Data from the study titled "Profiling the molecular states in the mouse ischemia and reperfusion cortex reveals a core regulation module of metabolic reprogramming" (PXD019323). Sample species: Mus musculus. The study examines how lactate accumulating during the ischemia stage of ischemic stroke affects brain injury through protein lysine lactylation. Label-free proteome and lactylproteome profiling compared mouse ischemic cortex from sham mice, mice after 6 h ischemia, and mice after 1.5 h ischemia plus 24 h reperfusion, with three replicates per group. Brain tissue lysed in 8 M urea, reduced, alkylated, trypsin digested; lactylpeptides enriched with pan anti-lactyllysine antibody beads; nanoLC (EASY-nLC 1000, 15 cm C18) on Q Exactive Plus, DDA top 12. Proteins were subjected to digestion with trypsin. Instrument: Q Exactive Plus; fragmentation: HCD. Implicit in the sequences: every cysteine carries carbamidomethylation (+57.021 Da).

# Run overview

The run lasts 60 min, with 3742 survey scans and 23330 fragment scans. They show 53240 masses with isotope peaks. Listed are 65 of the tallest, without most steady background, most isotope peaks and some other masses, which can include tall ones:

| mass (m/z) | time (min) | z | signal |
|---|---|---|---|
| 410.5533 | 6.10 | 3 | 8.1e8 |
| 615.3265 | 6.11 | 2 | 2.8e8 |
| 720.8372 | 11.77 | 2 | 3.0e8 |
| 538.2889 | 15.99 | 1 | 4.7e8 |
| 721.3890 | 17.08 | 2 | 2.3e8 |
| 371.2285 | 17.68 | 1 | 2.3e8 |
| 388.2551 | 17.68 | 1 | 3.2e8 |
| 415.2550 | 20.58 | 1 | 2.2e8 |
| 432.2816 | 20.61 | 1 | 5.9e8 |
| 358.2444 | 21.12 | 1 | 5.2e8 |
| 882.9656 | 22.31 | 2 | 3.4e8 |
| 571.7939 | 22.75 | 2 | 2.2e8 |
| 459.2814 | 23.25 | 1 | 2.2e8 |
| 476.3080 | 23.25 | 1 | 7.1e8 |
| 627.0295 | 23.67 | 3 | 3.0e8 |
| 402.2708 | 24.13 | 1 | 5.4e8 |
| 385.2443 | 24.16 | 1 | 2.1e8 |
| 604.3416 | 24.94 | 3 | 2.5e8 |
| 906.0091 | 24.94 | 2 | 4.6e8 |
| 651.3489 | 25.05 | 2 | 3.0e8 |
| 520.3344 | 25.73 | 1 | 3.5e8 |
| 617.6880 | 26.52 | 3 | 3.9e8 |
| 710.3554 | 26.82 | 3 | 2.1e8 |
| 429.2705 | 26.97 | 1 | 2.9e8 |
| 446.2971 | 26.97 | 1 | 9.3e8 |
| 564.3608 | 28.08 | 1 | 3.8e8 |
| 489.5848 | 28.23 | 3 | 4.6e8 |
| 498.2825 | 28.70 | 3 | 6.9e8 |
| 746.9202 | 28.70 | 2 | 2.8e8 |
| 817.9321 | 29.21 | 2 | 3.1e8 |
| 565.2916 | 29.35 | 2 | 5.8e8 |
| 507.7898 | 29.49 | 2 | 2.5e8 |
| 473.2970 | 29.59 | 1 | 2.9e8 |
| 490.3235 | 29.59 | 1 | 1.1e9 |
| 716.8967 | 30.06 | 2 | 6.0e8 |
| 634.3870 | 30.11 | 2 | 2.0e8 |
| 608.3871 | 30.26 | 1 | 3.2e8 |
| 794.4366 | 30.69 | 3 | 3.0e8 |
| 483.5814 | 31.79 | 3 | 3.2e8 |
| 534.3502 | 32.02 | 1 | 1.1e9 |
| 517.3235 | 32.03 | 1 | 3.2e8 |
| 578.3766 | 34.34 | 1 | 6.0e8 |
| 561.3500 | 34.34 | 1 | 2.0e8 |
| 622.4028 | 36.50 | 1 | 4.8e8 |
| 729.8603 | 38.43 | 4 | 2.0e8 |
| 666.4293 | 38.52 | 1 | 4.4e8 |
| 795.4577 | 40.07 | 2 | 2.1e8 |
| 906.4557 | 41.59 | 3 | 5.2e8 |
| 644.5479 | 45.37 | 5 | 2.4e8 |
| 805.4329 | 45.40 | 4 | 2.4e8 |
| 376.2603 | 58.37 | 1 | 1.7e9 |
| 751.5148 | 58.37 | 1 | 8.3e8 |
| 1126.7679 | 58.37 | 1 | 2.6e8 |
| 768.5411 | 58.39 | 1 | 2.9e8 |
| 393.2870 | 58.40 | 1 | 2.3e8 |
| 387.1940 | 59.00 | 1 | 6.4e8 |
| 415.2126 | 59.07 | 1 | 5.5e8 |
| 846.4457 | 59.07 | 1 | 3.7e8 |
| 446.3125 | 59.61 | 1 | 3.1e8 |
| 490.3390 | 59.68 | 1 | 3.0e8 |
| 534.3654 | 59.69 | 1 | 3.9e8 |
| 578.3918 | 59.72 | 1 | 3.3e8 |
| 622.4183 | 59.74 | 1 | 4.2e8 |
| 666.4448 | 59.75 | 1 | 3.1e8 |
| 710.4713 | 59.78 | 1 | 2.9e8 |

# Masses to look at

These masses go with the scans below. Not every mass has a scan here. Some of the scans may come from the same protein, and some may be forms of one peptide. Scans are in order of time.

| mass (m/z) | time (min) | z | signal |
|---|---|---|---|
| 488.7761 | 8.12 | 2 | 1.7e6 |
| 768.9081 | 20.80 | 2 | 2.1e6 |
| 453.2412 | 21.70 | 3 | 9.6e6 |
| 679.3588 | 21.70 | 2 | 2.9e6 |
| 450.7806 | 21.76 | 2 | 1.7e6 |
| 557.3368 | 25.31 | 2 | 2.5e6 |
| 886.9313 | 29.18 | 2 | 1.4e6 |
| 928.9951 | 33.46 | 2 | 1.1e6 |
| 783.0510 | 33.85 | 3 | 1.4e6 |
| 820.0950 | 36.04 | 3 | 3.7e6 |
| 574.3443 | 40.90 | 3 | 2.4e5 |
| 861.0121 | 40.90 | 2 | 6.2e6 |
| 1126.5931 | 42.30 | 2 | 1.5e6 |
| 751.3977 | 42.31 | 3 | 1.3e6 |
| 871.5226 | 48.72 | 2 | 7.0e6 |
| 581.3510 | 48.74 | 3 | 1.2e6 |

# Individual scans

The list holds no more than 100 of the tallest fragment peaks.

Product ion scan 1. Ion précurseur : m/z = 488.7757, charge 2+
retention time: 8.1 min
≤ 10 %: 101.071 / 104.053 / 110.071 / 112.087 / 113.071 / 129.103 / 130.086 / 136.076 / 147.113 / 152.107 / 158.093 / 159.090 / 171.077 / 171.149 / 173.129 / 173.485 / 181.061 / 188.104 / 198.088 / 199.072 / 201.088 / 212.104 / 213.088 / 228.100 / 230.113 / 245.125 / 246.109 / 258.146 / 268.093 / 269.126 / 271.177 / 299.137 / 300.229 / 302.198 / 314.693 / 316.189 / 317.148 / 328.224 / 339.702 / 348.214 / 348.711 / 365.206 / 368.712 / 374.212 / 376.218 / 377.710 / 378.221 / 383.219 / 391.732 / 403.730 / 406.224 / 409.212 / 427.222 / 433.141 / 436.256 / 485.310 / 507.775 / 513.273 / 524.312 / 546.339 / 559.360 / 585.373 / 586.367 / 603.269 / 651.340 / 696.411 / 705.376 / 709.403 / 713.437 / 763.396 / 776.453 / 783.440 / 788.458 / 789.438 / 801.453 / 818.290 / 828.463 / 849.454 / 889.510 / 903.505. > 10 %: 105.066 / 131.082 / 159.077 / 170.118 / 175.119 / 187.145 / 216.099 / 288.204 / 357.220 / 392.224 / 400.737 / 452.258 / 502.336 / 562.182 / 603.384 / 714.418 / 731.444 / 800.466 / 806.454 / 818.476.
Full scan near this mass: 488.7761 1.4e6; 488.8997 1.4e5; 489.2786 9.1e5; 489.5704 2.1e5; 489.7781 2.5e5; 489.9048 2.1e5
Annotation:
- 175.119: y1 +R
- 288.204: y2 +L
- 502.336: y3 +K(hib)
- 603.384: y4 +T
- 302.198: y4++
- 731.444: y5 +Q
- 818.476: y6 +S
- 889.510: y7 +A
- 159.077: b2 +SA
- 246.109: b3 +S
- 158.093: y1-NH3
- 271.177: y2-NH3
- 485.310: y3-NH3
- 585.373: y4-H2O
- 713.437: y5-H2O
- 714.418: y5-NH3
- 357.220: y5-H2O++
- 800.466: y6-H2O
- 801.453: y6-NH3
- 400.737: y6-H2O++
- 436.256: y7-H2O++
- 228.100: b3-H2O
- 131.082: a2
- 188.104: int(SQ-CO)
- 198.088: int(SQ-H2O)
- 212.104: int(QT-H2O)
- 216.099: int(SQ)
- 230.113: int(QT)
- 299.137: int(SQT-H2O)
- 300.229: int(K(hib)L-CO)
- 316.189: int(TK(hib))
- 317.148: int(SQT)
- 328.224: int(K(hib)L)
- 101.071: immonium Q
- 112.087: immonium R-NH3
Putative peptide: SASQTK(hib)LR
ID confidence: 90%

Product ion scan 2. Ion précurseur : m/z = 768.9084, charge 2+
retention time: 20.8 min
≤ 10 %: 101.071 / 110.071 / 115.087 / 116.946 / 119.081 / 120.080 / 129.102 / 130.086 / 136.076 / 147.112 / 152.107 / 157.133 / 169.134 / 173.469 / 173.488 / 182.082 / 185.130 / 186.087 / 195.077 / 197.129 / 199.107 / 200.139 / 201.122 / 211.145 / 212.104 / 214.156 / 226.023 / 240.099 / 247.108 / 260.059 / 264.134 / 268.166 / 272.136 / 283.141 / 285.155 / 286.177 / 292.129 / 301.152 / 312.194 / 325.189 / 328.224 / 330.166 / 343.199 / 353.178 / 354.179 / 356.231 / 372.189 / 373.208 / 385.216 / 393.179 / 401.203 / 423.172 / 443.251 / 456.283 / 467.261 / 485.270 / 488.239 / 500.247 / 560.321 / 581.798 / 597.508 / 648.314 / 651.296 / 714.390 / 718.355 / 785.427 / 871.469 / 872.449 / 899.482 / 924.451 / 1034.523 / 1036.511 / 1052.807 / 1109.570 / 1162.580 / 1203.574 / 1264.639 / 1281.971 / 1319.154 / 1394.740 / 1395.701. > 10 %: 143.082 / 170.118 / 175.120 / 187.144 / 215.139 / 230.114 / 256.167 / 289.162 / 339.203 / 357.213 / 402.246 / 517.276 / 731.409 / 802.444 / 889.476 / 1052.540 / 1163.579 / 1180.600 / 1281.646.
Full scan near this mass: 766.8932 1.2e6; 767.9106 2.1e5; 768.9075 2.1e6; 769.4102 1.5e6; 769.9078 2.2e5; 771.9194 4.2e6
Annotation:
- 175.120: y1 +R
- 289.162: y2 +N
- 402.246: y3 +I
- 517.276: y4 +D
- 731.409: y5 +K(hib)
- 802.444: y6 +A
- 889.476: y7 +S
- 1052.540: y8 +Y
- 1180.600: y9 +Q
- 1281.646: y10 +T
- 1394.740: y11 +L
- 143.082: b2 +AA
- 256.167: b3 +L
- 357.213: b4 +T
- 485.270: b5 +Q
- 272.136: y2-NH3
- 500.247: y4-NH3
- 871.469: y7-H2O
- 872.449: y7-NH3
- 1034.523: y8-H2O
- 1162.580: y9-H2O
- 1163.579: y9-NH3
- 581.798: y9-H2O++
- 339.203: b4-H2O
- 467.261: b5-H2O
- 115.087: a2
- 157.133: int(AL-CO)
- 185.130: int(AL)
- 187.144: int(LT-CO)
- 197.129: int(LT-H2O)
- 212.104: int(TQ-H2O)
- 215.139: int(LT)
- 230.114: int(TQ)
- 264.134: int(QY-CO)
- 286.177: int(AK(hib))
- 292.129: int(QY)
- 325.189: int(LTQ-H2O)
- 330.166: int(K(hib)D)
- 343.199: int(LTQ)
- 373.208: int(SAK(hib))
- 393.179: int(TQY)
- 401.203: int(AK(hib)D)
- 443.251: int(K(hib)DI)
- 488.239: int(SAK(hib)D)
- 101.071: immonium Q
- 136.076: immonium Y
Putative peptide: AALTQYSAK(hib)DINR
ID confidence: 90%

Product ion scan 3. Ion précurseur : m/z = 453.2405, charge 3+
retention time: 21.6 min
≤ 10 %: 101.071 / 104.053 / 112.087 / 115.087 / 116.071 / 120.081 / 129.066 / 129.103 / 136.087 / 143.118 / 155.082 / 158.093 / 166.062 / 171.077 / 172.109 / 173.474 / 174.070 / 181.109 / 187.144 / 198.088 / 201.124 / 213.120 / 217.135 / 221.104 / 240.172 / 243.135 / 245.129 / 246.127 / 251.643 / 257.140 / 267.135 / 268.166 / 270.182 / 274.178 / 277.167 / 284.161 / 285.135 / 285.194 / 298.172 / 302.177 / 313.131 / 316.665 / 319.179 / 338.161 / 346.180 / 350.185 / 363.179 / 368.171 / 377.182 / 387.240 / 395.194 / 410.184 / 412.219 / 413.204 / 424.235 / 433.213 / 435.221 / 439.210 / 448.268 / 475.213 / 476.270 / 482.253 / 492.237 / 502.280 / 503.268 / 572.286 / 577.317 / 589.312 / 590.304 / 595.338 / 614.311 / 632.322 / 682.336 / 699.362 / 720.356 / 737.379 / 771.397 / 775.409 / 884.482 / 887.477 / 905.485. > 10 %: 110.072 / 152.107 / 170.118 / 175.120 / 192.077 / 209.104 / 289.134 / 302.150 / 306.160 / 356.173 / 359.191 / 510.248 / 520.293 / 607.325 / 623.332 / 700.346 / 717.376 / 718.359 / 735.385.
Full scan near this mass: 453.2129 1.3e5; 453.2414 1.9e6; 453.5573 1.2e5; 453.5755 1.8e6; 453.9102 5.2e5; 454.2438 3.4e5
Annotation:
- 175.120: y1 +R
- 306.160: y2 +M
- 520.293: y3 +K(hib)
- 607.325: y4 +S
- 735.385: y5 +Q
- 905.485: y7 +GL
- 209.104: b2 +AH
- 356.173: b3 +F
- 510.248: b5 +PG
- 623.332: b6 +L
- 158.093: y1-NH3
- 289.134: y2-NH3
- 502.280: y3-H2O
- 503.268: y3-NH3
- 589.312: y4-H2O
- 590.304: y4-NH3
- 717.376: y5-H2O
- 718.359: y5-NH3
- 359.191: y5-H2O++
- 887.477: y7-H2O
- 338.161: b3-H2O
- 492.237: b5-H2O
- 181.109: a2
- 482.253: a5
- 595.338: a6
- 155.082: int(PG)
- 217.135: int(FP-CO)
- 245.129: int(FP)
- 257.140: int(HF-CO)
- 268.166: int(PGL)
- 285.135: int(HF)
- 302.150: int(FPG)
- 346.180: int(K(hib)M)
- 433.213: int(SK(hib)M)
- 439.210: int(HFPG)
- 101.071: immonium Q
- 104.053: immonium M
- 110.072: immonium H
- 112.087: immonium R-NH3
- 120.081: immonium F
Putative peptide: AHFPGLQSK(hib)MR
ID confidence: 90%

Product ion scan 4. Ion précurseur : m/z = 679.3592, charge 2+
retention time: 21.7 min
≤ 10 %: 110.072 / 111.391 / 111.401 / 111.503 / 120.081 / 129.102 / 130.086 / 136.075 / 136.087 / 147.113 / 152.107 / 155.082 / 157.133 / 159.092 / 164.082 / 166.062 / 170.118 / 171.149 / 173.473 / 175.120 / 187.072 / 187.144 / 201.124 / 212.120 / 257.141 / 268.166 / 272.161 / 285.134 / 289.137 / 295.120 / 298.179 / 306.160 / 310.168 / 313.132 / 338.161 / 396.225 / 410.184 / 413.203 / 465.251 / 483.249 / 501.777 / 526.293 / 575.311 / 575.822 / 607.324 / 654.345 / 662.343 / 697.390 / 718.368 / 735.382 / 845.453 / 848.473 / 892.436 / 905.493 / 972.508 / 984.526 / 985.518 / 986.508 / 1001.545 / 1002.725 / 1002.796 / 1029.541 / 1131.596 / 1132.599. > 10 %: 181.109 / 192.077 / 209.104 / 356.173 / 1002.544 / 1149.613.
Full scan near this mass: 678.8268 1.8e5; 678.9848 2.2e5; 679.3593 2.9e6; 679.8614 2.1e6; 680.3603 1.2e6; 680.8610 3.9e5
The same neutral mass as scan 3, in a different charge state and at about the same time. The peaks in common include scan 3's b2, b3, y1, y2, y4, y5 and y7.
Annotation:
- 175.120: y1 +R
- 306.160: y2 +M
- 607.324: y4 +SK(hib)
- 735.382: y5 +Q
- 848.473: y6 +L
- 905.493: y7 +G
- 1002.544: y8 +P
- 501.777: y8++
- 1149.613: y9 +F
- 575.311: y9++
- 209.104: b2 +AH
- 356.173: b3 +F
- 289.137: y2-NH3
- 984.526: y8-H2O
- 985.518: y8-NH3
- 1131.596: y9-H2O
- 338.161: b3-H2O
- 181.109: a2
- 155.082: int(PG)
- 257.141: int(HF-CO)
- 268.166: int(PGL)
- 285.134: int(HF)
- 396.225: int(PGLQ)
- 697.390: int(PGLQSK(hib))
- 110.072: immonium H
- 120.081: immonium F
Putative peptide: AHFPGLQSK(hib)MR
ID confidence: 90%

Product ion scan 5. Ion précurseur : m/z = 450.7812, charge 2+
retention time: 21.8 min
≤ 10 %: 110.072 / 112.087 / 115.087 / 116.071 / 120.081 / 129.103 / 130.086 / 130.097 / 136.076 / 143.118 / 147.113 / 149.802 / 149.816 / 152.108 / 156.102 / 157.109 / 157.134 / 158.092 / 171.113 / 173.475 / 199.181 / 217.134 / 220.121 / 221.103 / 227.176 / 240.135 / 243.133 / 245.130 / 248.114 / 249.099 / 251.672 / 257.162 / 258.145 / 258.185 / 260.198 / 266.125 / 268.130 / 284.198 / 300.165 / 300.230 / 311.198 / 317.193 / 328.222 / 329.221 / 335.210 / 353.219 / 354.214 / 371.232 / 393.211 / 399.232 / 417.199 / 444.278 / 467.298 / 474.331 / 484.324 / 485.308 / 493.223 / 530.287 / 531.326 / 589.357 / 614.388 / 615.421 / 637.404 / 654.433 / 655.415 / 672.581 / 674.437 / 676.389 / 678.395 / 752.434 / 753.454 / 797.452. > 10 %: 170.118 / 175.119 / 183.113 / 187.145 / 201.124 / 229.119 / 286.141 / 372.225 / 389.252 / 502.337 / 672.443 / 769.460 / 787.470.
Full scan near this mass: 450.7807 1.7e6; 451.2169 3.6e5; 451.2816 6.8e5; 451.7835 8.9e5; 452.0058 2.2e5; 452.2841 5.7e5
Annotation:
- 175.119: y1 +R
- 389.252: y2 +K(hib)
- 502.337: y3 +L
- 615.421: y4 +L
- 672.443: y5 +G
- 787.470: y6 +D
- 229.119: b2 +LD
- 286.141: b3 +G
- 157.109: y1-H2O
- 158.092: y1-NH3
- 372.225: y2-NH3
- 484.324: y3-H2O
- 485.308: y3-NH3
- 655.415: y5-NH3
- 769.460: y6-H2O
- 268.130: b3-H2O
- 201.124: a2
- 258.145: a3
- 143.118: int(GL-CO)
- 171.113: int(GL)
- 199.181: int(LL-CO)
- 227.176: int(LL)
- 284.198: int(GLL)
- 300.230: int(LK(hib)-CO)
- 328.222: int(LK(hib))
- 112.087: immonium R-NH3
Putative peptide: LDGLLK(hib)R
ID confidence: 90%

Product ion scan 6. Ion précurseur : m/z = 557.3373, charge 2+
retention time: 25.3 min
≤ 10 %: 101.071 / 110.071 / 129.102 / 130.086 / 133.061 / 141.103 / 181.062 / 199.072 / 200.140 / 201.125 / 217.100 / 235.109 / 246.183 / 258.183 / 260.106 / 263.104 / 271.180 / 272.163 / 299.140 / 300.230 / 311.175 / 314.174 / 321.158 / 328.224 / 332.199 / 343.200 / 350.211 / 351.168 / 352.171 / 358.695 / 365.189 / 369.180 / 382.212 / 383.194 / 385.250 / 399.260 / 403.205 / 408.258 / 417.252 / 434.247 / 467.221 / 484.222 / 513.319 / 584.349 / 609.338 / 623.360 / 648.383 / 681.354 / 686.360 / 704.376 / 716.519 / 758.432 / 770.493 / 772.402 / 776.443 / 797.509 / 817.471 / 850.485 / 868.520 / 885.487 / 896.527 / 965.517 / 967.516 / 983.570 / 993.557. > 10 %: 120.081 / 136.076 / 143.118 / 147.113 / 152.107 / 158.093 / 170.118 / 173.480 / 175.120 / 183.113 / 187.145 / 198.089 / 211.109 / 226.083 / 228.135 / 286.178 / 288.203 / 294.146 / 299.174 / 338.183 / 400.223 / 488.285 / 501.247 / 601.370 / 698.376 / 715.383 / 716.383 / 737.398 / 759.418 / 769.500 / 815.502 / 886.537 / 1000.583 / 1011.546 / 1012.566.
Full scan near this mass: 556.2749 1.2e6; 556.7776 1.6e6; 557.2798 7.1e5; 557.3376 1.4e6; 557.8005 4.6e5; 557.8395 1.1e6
Annotation:
- 175.120: y1 +R
- 288.203: y2 +L
- 417.252: y3 +E
- 488.285: y4 +A
- 601.370: y5 +L
- 815.502: y6 +K(hib)
- 408.258: y6++
- 886.537: y7 +A
- 1000.583: y8 +N
- 228.135: b2 +LN
- 299.174: b3 +A
- 158.093: y1-NH3
- 400.223: y3-NH3
- 584.349: y5-NH3
- 211.109: b2-NH3
- 200.140: a2
- 271.180: a3
- 314.174: int(LAE)
- 399.260: int(AK(hib)L)
Putative peptide: LNAK(hib)LAELR
ID confidence: 90%

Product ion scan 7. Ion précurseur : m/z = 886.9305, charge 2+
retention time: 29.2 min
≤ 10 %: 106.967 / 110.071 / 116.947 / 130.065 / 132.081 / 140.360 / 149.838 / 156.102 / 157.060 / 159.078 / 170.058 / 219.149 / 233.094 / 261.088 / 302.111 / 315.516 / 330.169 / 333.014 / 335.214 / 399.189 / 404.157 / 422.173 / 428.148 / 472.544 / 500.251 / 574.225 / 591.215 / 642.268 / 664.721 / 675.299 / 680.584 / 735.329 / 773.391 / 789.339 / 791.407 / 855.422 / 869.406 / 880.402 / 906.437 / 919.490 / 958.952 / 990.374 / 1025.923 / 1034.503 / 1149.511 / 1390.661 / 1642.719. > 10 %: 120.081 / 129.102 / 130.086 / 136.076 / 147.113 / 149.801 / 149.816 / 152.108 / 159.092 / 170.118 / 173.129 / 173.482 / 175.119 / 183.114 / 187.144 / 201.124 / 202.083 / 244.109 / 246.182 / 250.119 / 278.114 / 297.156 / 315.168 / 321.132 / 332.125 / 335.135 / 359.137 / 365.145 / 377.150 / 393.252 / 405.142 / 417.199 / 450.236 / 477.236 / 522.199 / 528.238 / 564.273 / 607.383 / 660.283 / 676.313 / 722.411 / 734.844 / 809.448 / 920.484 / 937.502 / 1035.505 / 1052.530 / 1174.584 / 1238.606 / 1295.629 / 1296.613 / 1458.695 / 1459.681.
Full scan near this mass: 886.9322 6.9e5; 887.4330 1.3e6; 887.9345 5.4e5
Annotation:
- 147.113: y1 +K
- 246.182: y2 +V
- 393.252: y3 +F
- 607.383: y4 +K(hib)
- 722.411: y5 +D
- 809.448: y6 +S
- 937.502: y7 +Q
- 1052.530: y8 +D
- 1238.606: y9 +W
- 1295.629: y10 +G
- 1458.695: y11 +Y
- 201.124: b2 +IS
- 315.168: b3 +N
- 129.102: y1-H2O
- 130.086: y1-NH3
- 919.490: y7-H2O
- 920.484: y7-NH3
- 1035.505: y8-NH3
- 183.114: b2-H2O
- 297.156: b3-H2O
- 173.129: a2
- 202.083: int(SN)
- 244.109: int(GW)
- 250.119: int(NY-CO)
- 278.114: int(NY)
- 330.169: int(DK(hib))
- 335.135: int(NYG)
- 359.137: int(GWD)
- 365.145: int(SNY)
- 399.189: int(SDK(hib)-H2O)
- 417.199: int(SDK(hib))
- 477.236: int(DK(hib)F)
- 522.199: int(YGWD)
- 120.081: immonium F
- 136.076: immonium Y
- 159.092: immonium W
Putative peptide: ISNYGWDQSDK(hib)FVK
ID confidence: 90%

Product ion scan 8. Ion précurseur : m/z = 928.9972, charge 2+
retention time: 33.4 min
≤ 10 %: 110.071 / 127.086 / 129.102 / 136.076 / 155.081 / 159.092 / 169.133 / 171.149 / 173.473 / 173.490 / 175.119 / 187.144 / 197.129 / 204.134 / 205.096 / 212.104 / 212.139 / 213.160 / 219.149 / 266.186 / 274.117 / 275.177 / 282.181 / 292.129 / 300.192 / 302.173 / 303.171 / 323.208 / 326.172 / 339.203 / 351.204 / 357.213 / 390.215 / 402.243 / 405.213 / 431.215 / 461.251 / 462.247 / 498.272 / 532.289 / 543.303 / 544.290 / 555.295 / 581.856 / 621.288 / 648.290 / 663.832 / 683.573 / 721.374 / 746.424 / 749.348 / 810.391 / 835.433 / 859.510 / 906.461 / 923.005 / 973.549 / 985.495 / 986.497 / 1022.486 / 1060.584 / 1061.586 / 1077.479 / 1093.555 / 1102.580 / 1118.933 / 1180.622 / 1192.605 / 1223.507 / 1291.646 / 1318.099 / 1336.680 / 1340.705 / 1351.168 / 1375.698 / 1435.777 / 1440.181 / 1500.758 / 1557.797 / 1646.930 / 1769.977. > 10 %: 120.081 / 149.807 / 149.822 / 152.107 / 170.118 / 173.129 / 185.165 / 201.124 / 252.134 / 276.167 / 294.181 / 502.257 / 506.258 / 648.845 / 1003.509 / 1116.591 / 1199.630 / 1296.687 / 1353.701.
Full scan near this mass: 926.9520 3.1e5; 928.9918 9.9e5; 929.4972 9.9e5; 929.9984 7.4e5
Annotation:
- 175.119: y1 +R
- 276.167: y2 +T
- 405.213: y3 +E
- 506.258: y4 +T
- 621.288: y5 +D
- 906.461: y7 +AK(hib)
- 1003.509: y8 +P
- 502.257: y8++
- 1102.580: y9 +V
- 1199.630: y10 +P
- 1296.687: y11 +P
- 648.845: y11++
- 1353.701: y12 +G
- 1500.758: y13 +F
- 1557.797: y14 +G
- 1769.977: y16 +LV
- 201.124: b2 +SL
- 300.192: b3 +V
- 357.213: b4 +G
- 985.495: y8-H2O
- 986.497: y8-NH3
- 1336.680: y12-NH3
- 282.181: b3-H2O
- 339.203: b4-H2O
- 543.303: b6-H2O
- 173.129: a2
- 127.086: int(GP-CO)
- 155.081: int(GP)
- 169.133: int(PV-CO)
- 185.165: int(LV-CO)
- 197.129: int(PV)
- 205.096: int(GF)
- 213.160: int(LV)
- 252.134: int(GPP)
- 294.181: int(PPV)
- 351.204: int(GPPV)
- 431.215: int(K(hib)DT)
- 120.081: immonium F
Putative peptide: SLVGFGPPVPAK(hib)DTETR
ID confidence: 90%

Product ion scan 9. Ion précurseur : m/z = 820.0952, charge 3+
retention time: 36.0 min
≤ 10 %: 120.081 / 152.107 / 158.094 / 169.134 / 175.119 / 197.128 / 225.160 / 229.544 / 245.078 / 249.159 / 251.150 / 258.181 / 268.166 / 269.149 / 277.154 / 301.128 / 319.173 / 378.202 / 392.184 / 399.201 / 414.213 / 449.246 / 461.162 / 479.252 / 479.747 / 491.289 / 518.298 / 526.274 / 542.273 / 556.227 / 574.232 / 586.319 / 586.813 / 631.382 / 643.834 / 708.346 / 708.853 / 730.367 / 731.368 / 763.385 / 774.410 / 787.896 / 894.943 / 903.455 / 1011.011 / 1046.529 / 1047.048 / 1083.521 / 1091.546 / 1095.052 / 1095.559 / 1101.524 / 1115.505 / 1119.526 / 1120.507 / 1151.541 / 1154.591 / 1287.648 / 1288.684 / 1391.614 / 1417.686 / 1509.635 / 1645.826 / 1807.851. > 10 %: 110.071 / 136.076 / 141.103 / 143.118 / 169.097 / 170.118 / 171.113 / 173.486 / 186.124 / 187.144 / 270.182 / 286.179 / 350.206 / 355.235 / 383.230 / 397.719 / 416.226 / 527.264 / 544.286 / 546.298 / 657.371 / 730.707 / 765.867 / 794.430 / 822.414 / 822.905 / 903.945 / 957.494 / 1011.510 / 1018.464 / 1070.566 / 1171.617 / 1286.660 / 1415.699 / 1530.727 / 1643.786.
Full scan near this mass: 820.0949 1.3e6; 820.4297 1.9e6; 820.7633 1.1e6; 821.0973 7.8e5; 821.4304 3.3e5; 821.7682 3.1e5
Annotation:
- 175.119: y1 +R
- 319.173: y3 +SG
- 416.226: y4 +P
- 544.286: y5 +Q
- 657.371: y6 +L
- 794.430: y7 +H
- 397.719: y7++
- 957.494: y8 +Y
- 479.252: y8++
- 1070.566: y9 +I
- 1171.617: y10 +T
- 586.319: y10++
- 1286.660: y11 +D
- 643.834: y11++
- 1415.699: y12 +E
- 708.346: y12++
- 1530.727: y13 +D
- 765.867: y13++
- 1643.786: y14 +L
- 822.414: y14++
- 903.945: y15++ +Y
- 1011.011: y16++ +K(hib)
- 1046.529: y17++ +A
- 1095.052: y18++ +P
- 730.367: y18+++
- 171.113: b2 +AV
- 270.182: b3 +V
- 586.813: b10++
- 1287.648: b11 +D
- 158.094: y1-NH3
- 399.201: y4-NH3
- 526.274: y5-H2O
- 527.264: y5-NH3
- 894.943: y15-H2O++
- 1154.591: b10-H2O
- 143.118: a2
- 141.103: int(PA-CO)
- 169.097: int(PA)
- 169.134: int(VP-CO)
- 197.128: int(VP)
- 245.078: int(DE)
- 249.159: int(YL-CO)
- 251.150: int(HL)
- 258.181: int(AK(hib)-CO)
- 268.166: int(VPA)
- 277.154: int(YL)
- 286.179: int(AK(hib))
- 350.206: int(K(hib)Y-CO)
- 378.202: int(K(hib)Y)
- 383.230: int(PAK(hib))
- 392.184: int(YLD)
- 414.213: int(IYH)
- 491.289: int(K(hib)YL)
- 542.273: int(YHLQ)
- 546.298: int(PAK(hib)Y)
- 774.410: int(PAK(hib)YLD)
- 110.071: immonium H
- 136.076: immonium Y
- 708.853: y12++ 13C
- 1095.559: y18++ 13C
Putative peptide: AVVPAK(hib)YLDEDTIYHLQPSGR
ID confidence: 90%

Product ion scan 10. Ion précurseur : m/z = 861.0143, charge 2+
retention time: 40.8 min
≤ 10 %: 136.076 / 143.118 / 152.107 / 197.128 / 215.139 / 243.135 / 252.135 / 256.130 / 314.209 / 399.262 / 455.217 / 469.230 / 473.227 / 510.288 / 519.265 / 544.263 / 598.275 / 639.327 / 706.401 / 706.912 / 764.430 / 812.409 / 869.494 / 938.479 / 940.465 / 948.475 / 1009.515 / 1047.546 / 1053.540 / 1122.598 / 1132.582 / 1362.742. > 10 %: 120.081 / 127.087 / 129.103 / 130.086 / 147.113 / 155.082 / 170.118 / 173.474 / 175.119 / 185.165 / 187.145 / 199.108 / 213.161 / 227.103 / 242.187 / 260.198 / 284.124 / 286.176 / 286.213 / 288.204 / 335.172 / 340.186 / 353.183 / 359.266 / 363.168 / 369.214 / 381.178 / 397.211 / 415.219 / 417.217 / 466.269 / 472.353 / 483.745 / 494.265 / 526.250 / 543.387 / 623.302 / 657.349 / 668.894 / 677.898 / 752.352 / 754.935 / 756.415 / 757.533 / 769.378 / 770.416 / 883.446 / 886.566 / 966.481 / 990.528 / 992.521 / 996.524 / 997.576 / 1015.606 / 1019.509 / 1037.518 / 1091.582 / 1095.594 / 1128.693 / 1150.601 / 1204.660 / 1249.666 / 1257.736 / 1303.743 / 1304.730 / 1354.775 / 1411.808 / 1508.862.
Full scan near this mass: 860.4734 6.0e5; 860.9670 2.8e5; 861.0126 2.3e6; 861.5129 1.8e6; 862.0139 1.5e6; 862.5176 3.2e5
Annotation:
- 147.113: y1 +K
- 260.198: y2 +L
- 359.266: y3 +V
- 472.353: y4 +L
- 543.387: y5 +A
- 886.566: y7 +EK(hib)
- 1015.606: y8 +E
- 1128.693: y9 +L
- 1257.736: y10 +E
- 1354.775: y11 +P
- 677.898: y11++
- 1411.808: y12 +G
- 1508.862: y13 +P
- 754.935: y13++
- 213.161: b2 +LV
- 1249.666: b11
- 1362.742: b12 +L
- 129.103: y1-H2O
- 130.086: y1-NH3
- 242.187: y2-H2O
- 668.894: y11-H2O++
- 185.165: a2
- 252.135: int(PGP)
- 284.124: int(GPE)
- 340.186: int(PEL)
- 381.178: int(PGPE)
- 397.211: int(GPEL)
- 399.262: int(K(hib)AL)
- 415.219: int(EK(hib)A)
- 455.217: int(EEK(hib)-H2O)
- 469.230: int(PELE)
- 473.227: int(EEK(hib))
- 494.265: int(PGPEL)
- 544.263: int(EEK(hib)A)
- 598.275: int(PELEE)
- 623.302: int(PGPELE)
- 812.409: int(PELEEK(hib))
Putative peptide: LVPGPELEEK(hib)ALVLK
ID confidence: 90%

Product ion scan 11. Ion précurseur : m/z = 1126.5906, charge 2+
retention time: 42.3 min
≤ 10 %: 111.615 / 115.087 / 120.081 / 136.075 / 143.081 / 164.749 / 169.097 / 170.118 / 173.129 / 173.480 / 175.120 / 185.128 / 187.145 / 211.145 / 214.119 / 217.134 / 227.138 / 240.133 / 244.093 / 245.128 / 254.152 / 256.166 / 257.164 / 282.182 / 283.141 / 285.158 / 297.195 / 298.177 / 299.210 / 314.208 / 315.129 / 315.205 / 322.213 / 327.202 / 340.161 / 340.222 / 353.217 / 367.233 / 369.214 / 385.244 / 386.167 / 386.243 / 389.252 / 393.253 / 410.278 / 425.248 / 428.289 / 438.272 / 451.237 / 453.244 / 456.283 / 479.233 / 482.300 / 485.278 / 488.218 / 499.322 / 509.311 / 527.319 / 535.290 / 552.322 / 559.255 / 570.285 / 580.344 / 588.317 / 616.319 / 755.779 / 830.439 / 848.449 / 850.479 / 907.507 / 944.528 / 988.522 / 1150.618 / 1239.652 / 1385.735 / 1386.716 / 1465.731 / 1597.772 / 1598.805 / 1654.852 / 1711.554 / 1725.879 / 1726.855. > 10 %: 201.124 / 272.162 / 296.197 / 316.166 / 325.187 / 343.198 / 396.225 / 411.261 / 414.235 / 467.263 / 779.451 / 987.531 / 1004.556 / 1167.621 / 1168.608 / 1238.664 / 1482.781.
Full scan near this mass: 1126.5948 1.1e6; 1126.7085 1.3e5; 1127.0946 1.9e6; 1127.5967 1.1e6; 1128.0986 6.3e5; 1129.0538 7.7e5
Annotation:
- 175.120: y1 +R
- 389.252: y2 +K(hib)
- 552.322: y3 +Y
- 779.451: y6 +GGL
- 850.479: y7 +A
- 907.507: y8 +G
- 1004.556: y9 +P
- 1167.621: y10 +Y
- 1238.664: y11 +A
- 1385.735: y12 +F
- 1482.781: y13 +P
- 1597.772: y14 +D
- 1654.852: y15 +G
- 1725.879: y16 +A
- 201.124: b2 +LS
- 314.208: b3 +L
- 385.244: b4 +A
- 456.283: b5 +A
- 527.319: b6 +A
- 535.290: y3-NH3
- 987.531: y9-NH3
- 1465.731: y13-NH3
- 296.197: b3-H2O
- 367.233: b4-H2O
- 438.272: b5-H2O
- 509.311: b6-H2O
- 580.344: b7-H2O
- 173.129: a2
- 428.289: a5
- 115.087: int(AA-CO)
- 143.081: int(AA)
- 185.128: int(LA)
- 214.119: int(AAA)
- 217.134: int(PF-CO)
- 244.093: int(AGD)
- 245.128: int(PF)
- 254.152: int(SLA-H2O)
- 256.166: int(LAA)
- 272.162: int(SLA)
- 283.141: int(PGAG)
- 285.158: int(AAAA)
- 315.129: int(AAGD)
- 316.166: int(PFA)
- 327.202: int(LAAA)
- 340.161: int(PGAGG)
- 343.198: int(SLAA)
- 453.244: int(PGAGGL)
- 479.233: int(PFAY)
- 120.081: immonium F
- 136.075: immonium Y
Putative peptide: LSLAAAAGDPFAYPGAGGLYK(hib)R
ID confidence: 90%

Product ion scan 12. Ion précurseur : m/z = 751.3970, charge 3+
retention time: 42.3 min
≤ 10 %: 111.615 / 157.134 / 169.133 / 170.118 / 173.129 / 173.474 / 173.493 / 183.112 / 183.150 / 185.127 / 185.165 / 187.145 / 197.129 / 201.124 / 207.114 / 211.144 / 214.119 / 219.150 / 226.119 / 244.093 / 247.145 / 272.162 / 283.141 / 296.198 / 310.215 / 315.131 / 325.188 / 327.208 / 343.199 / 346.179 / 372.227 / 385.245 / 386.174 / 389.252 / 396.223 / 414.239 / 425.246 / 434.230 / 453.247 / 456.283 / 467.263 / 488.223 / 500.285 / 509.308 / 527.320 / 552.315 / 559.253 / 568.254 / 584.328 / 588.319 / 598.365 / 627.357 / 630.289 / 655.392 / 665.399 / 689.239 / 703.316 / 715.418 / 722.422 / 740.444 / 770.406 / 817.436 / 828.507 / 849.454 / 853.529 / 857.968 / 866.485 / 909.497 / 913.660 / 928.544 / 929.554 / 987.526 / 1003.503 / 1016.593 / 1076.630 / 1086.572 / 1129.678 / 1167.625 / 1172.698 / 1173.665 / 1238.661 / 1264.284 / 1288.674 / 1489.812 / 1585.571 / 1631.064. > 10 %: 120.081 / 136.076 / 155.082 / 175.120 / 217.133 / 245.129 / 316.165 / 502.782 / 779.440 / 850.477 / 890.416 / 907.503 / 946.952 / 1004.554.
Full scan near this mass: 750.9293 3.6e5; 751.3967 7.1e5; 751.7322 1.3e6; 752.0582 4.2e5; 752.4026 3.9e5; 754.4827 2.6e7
The same neutral mass as scan 11, in a different charge state and at about the same time. The peaks in common include scan 11's y2, y3, y6, y7, y8, y9, y10 and y11.
Annotation:
- 175.120: y1 +R
- 389.252: y2 +K(hib)
- 552.315: y3 +Y
- 665.399: y4 +L
- 722.422: y5 +G
- 779.440: y6 +G
- 850.477: y7 +A
- 907.503: y8 +G
- 1004.554: y9 +P
- 502.782: y9++
- 1167.625: y10 +Y
- 1238.661: y11 +A
- 201.124: b2 +LS
- 385.245: b4 +LA
- 456.283: b5 +A
- 527.320: b6 +A
- 770.406: b9 +AGD
- 372.227: y2-NH3
- 987.526: y9-NH3
- 183.112: b2-H2O
- 296.198: b3-H2O
- 509.308: b6-H2O
- 849.454: b10-H2O
- 173.129: a2
- 155.082: int(PG)
- 157.134: int(LA-CO)
- 185.127: int(LA)
- 214.119: int(AAA)
- 217.133: int(PF-CO)
- 226.119: int(PGA)
- 244.093: int(AGD)
- 245.129: int(PF)
- 272.162: int(SLA)
- 283.141: int(PGAG)
- 315.131: int(AAGD)
- 316.165: int(PFA)
- 343.199: int(SLAA)
- 453.247: int(PGAGGL)
- 120.081: immonium F
- 136.076: immonium Y
Putative peptide: LSLAAAAGDPFAYPGAGGLYK(hib)R
ID confidence: 90%

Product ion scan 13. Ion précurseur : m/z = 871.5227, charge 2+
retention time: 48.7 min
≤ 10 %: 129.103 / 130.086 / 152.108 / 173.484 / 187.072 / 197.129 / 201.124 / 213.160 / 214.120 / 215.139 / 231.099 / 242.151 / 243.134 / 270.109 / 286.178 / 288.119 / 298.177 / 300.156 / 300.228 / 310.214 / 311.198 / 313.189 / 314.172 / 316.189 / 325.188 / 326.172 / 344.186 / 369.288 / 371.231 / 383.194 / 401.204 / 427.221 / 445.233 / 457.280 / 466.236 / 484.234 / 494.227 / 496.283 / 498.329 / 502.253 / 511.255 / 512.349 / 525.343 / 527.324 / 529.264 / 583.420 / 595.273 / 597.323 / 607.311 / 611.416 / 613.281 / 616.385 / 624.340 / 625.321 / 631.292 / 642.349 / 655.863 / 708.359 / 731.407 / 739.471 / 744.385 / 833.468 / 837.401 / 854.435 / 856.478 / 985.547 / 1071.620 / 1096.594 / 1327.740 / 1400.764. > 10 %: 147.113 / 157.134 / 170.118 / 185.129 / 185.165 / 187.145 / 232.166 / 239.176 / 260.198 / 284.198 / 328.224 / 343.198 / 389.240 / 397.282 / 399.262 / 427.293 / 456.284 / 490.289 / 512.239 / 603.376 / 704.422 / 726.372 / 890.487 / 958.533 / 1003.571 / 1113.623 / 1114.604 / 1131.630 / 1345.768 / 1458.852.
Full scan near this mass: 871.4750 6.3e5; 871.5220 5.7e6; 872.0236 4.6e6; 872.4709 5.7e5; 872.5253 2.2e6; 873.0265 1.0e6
Annotation:
- 147.113: y1 +K
- 260.198: y2 +L
- 389.240: y3 +E
- 490.289: y4 +T
- 603.376: y5 +L
- 704.422: y6 +T
- 833.468: y7 +E
- 890.487: y8 +G
- 1003.571: y9 +L
- 1131.630: y10 +Q
- 1345.768: y11 +K(hib)
- 1458.852: y12 +L
- 185.129: b2 +AL
- 284.198: b3 +V
- 397.282: b4 +L
- 611.416: b5 +K(hib)
- 739.471: b6 +Q
- 129.103: y1-H2O
- 130.086: y1-NH3
- 371.231: y3-H2O
- 1113.623: y10-H2O
- 1114.604: y10-NH3
- 1327.740: y11-H2O
- 157.134: a2
- 369.288: a4
- 583.420: a5
- 185.165: int(LV-CO)
- 187.072: int(GE)
- 187.145: int(TL-CO)
- 197.129: int(TL-H2O)
- 213.160: int(LV)
- 215.139: int(TL)
- 231.099: int(ET)
- 242.151: int(QL)
- 243.134: int(EL)
- 270.109: int(GET-H2O)
- 288.119: int(GET)
- 298.177: int(TLT-H2O)
- 300.156: int(LGE)
- 300.228: int(LK(hib)-CO)
- 316.189: int(TLT)
- 328.224: int(LK(hib))
- 343.198: int(K(hib)Q)
- 401.204: int(LGET)
- 427.293: int(VLK(hib))
- 445.233: int(ETLT)
- 456.284: int(LK(hib)Q)
Putative peptide: ALVLK(hib)QLGETLTELK
ID confidence: 90%

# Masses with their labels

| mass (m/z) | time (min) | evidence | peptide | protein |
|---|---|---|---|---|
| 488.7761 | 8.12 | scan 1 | SASQTK(hib)LR | Srcin1 |
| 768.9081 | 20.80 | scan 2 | AALTQYSAK(hib)DINR | Srcin1 |
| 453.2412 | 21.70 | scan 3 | AHFPGLQSK(hib)MR | Srcin1 |
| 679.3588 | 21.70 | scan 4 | AHFPGLQSK(hib)MR | Srcin1 |
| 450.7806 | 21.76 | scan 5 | LDGLLK(hib)R | Srcin1 |
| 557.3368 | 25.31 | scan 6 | LNAK(hib)LAELR | Mat2a |
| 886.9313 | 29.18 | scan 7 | ISNYGWDQSDK(hib)FVK | Cacybp |
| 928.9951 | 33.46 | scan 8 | SLVGFGPPVPAK(hib)DTETR | Srcin1 |
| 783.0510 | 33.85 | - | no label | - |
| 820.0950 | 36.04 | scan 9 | AVVPAK(hib)YLDEDTIYHLQPSGR | Mat2a |
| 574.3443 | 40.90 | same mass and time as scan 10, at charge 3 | LVPGPELEEK(hib)ALVLK | Srcin1 |
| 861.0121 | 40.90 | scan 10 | LVPGPELEEK(hib)ALVLK | Srcin1 |
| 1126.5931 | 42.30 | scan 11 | LSLAAAAGDPFAYPGAGGLYK(hib)R | Srcin1 |
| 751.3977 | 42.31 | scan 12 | LSLAAAAGDPFAYPGAGGLYK(hib)R | Srcin1 |
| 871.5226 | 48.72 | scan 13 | ALVLK(hib)QLGETLTELK | Srcin1 |
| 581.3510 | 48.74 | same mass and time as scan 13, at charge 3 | ALVLK(hib)QLGETLTELK | Srcin1 |

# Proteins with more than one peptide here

- Scans 1, 2, 3, 4, 5, 8, 10, 11, 12 and 13: 8 peptides of SRC kinase signaling inhibitor 1 (Srcin1, A0A571BG39). These scans cover residues 172-179, 409-430, 551-567, 754-789, 809-815 and 921-933 of its 1357 residues.
- Scans 6 and 9: 2 peptides of S-adenosylmethionine synthase isoform type-2 (Mat2a, Q3THS6). These scans cover residues 160-168 and 229-249 of its 395 residues.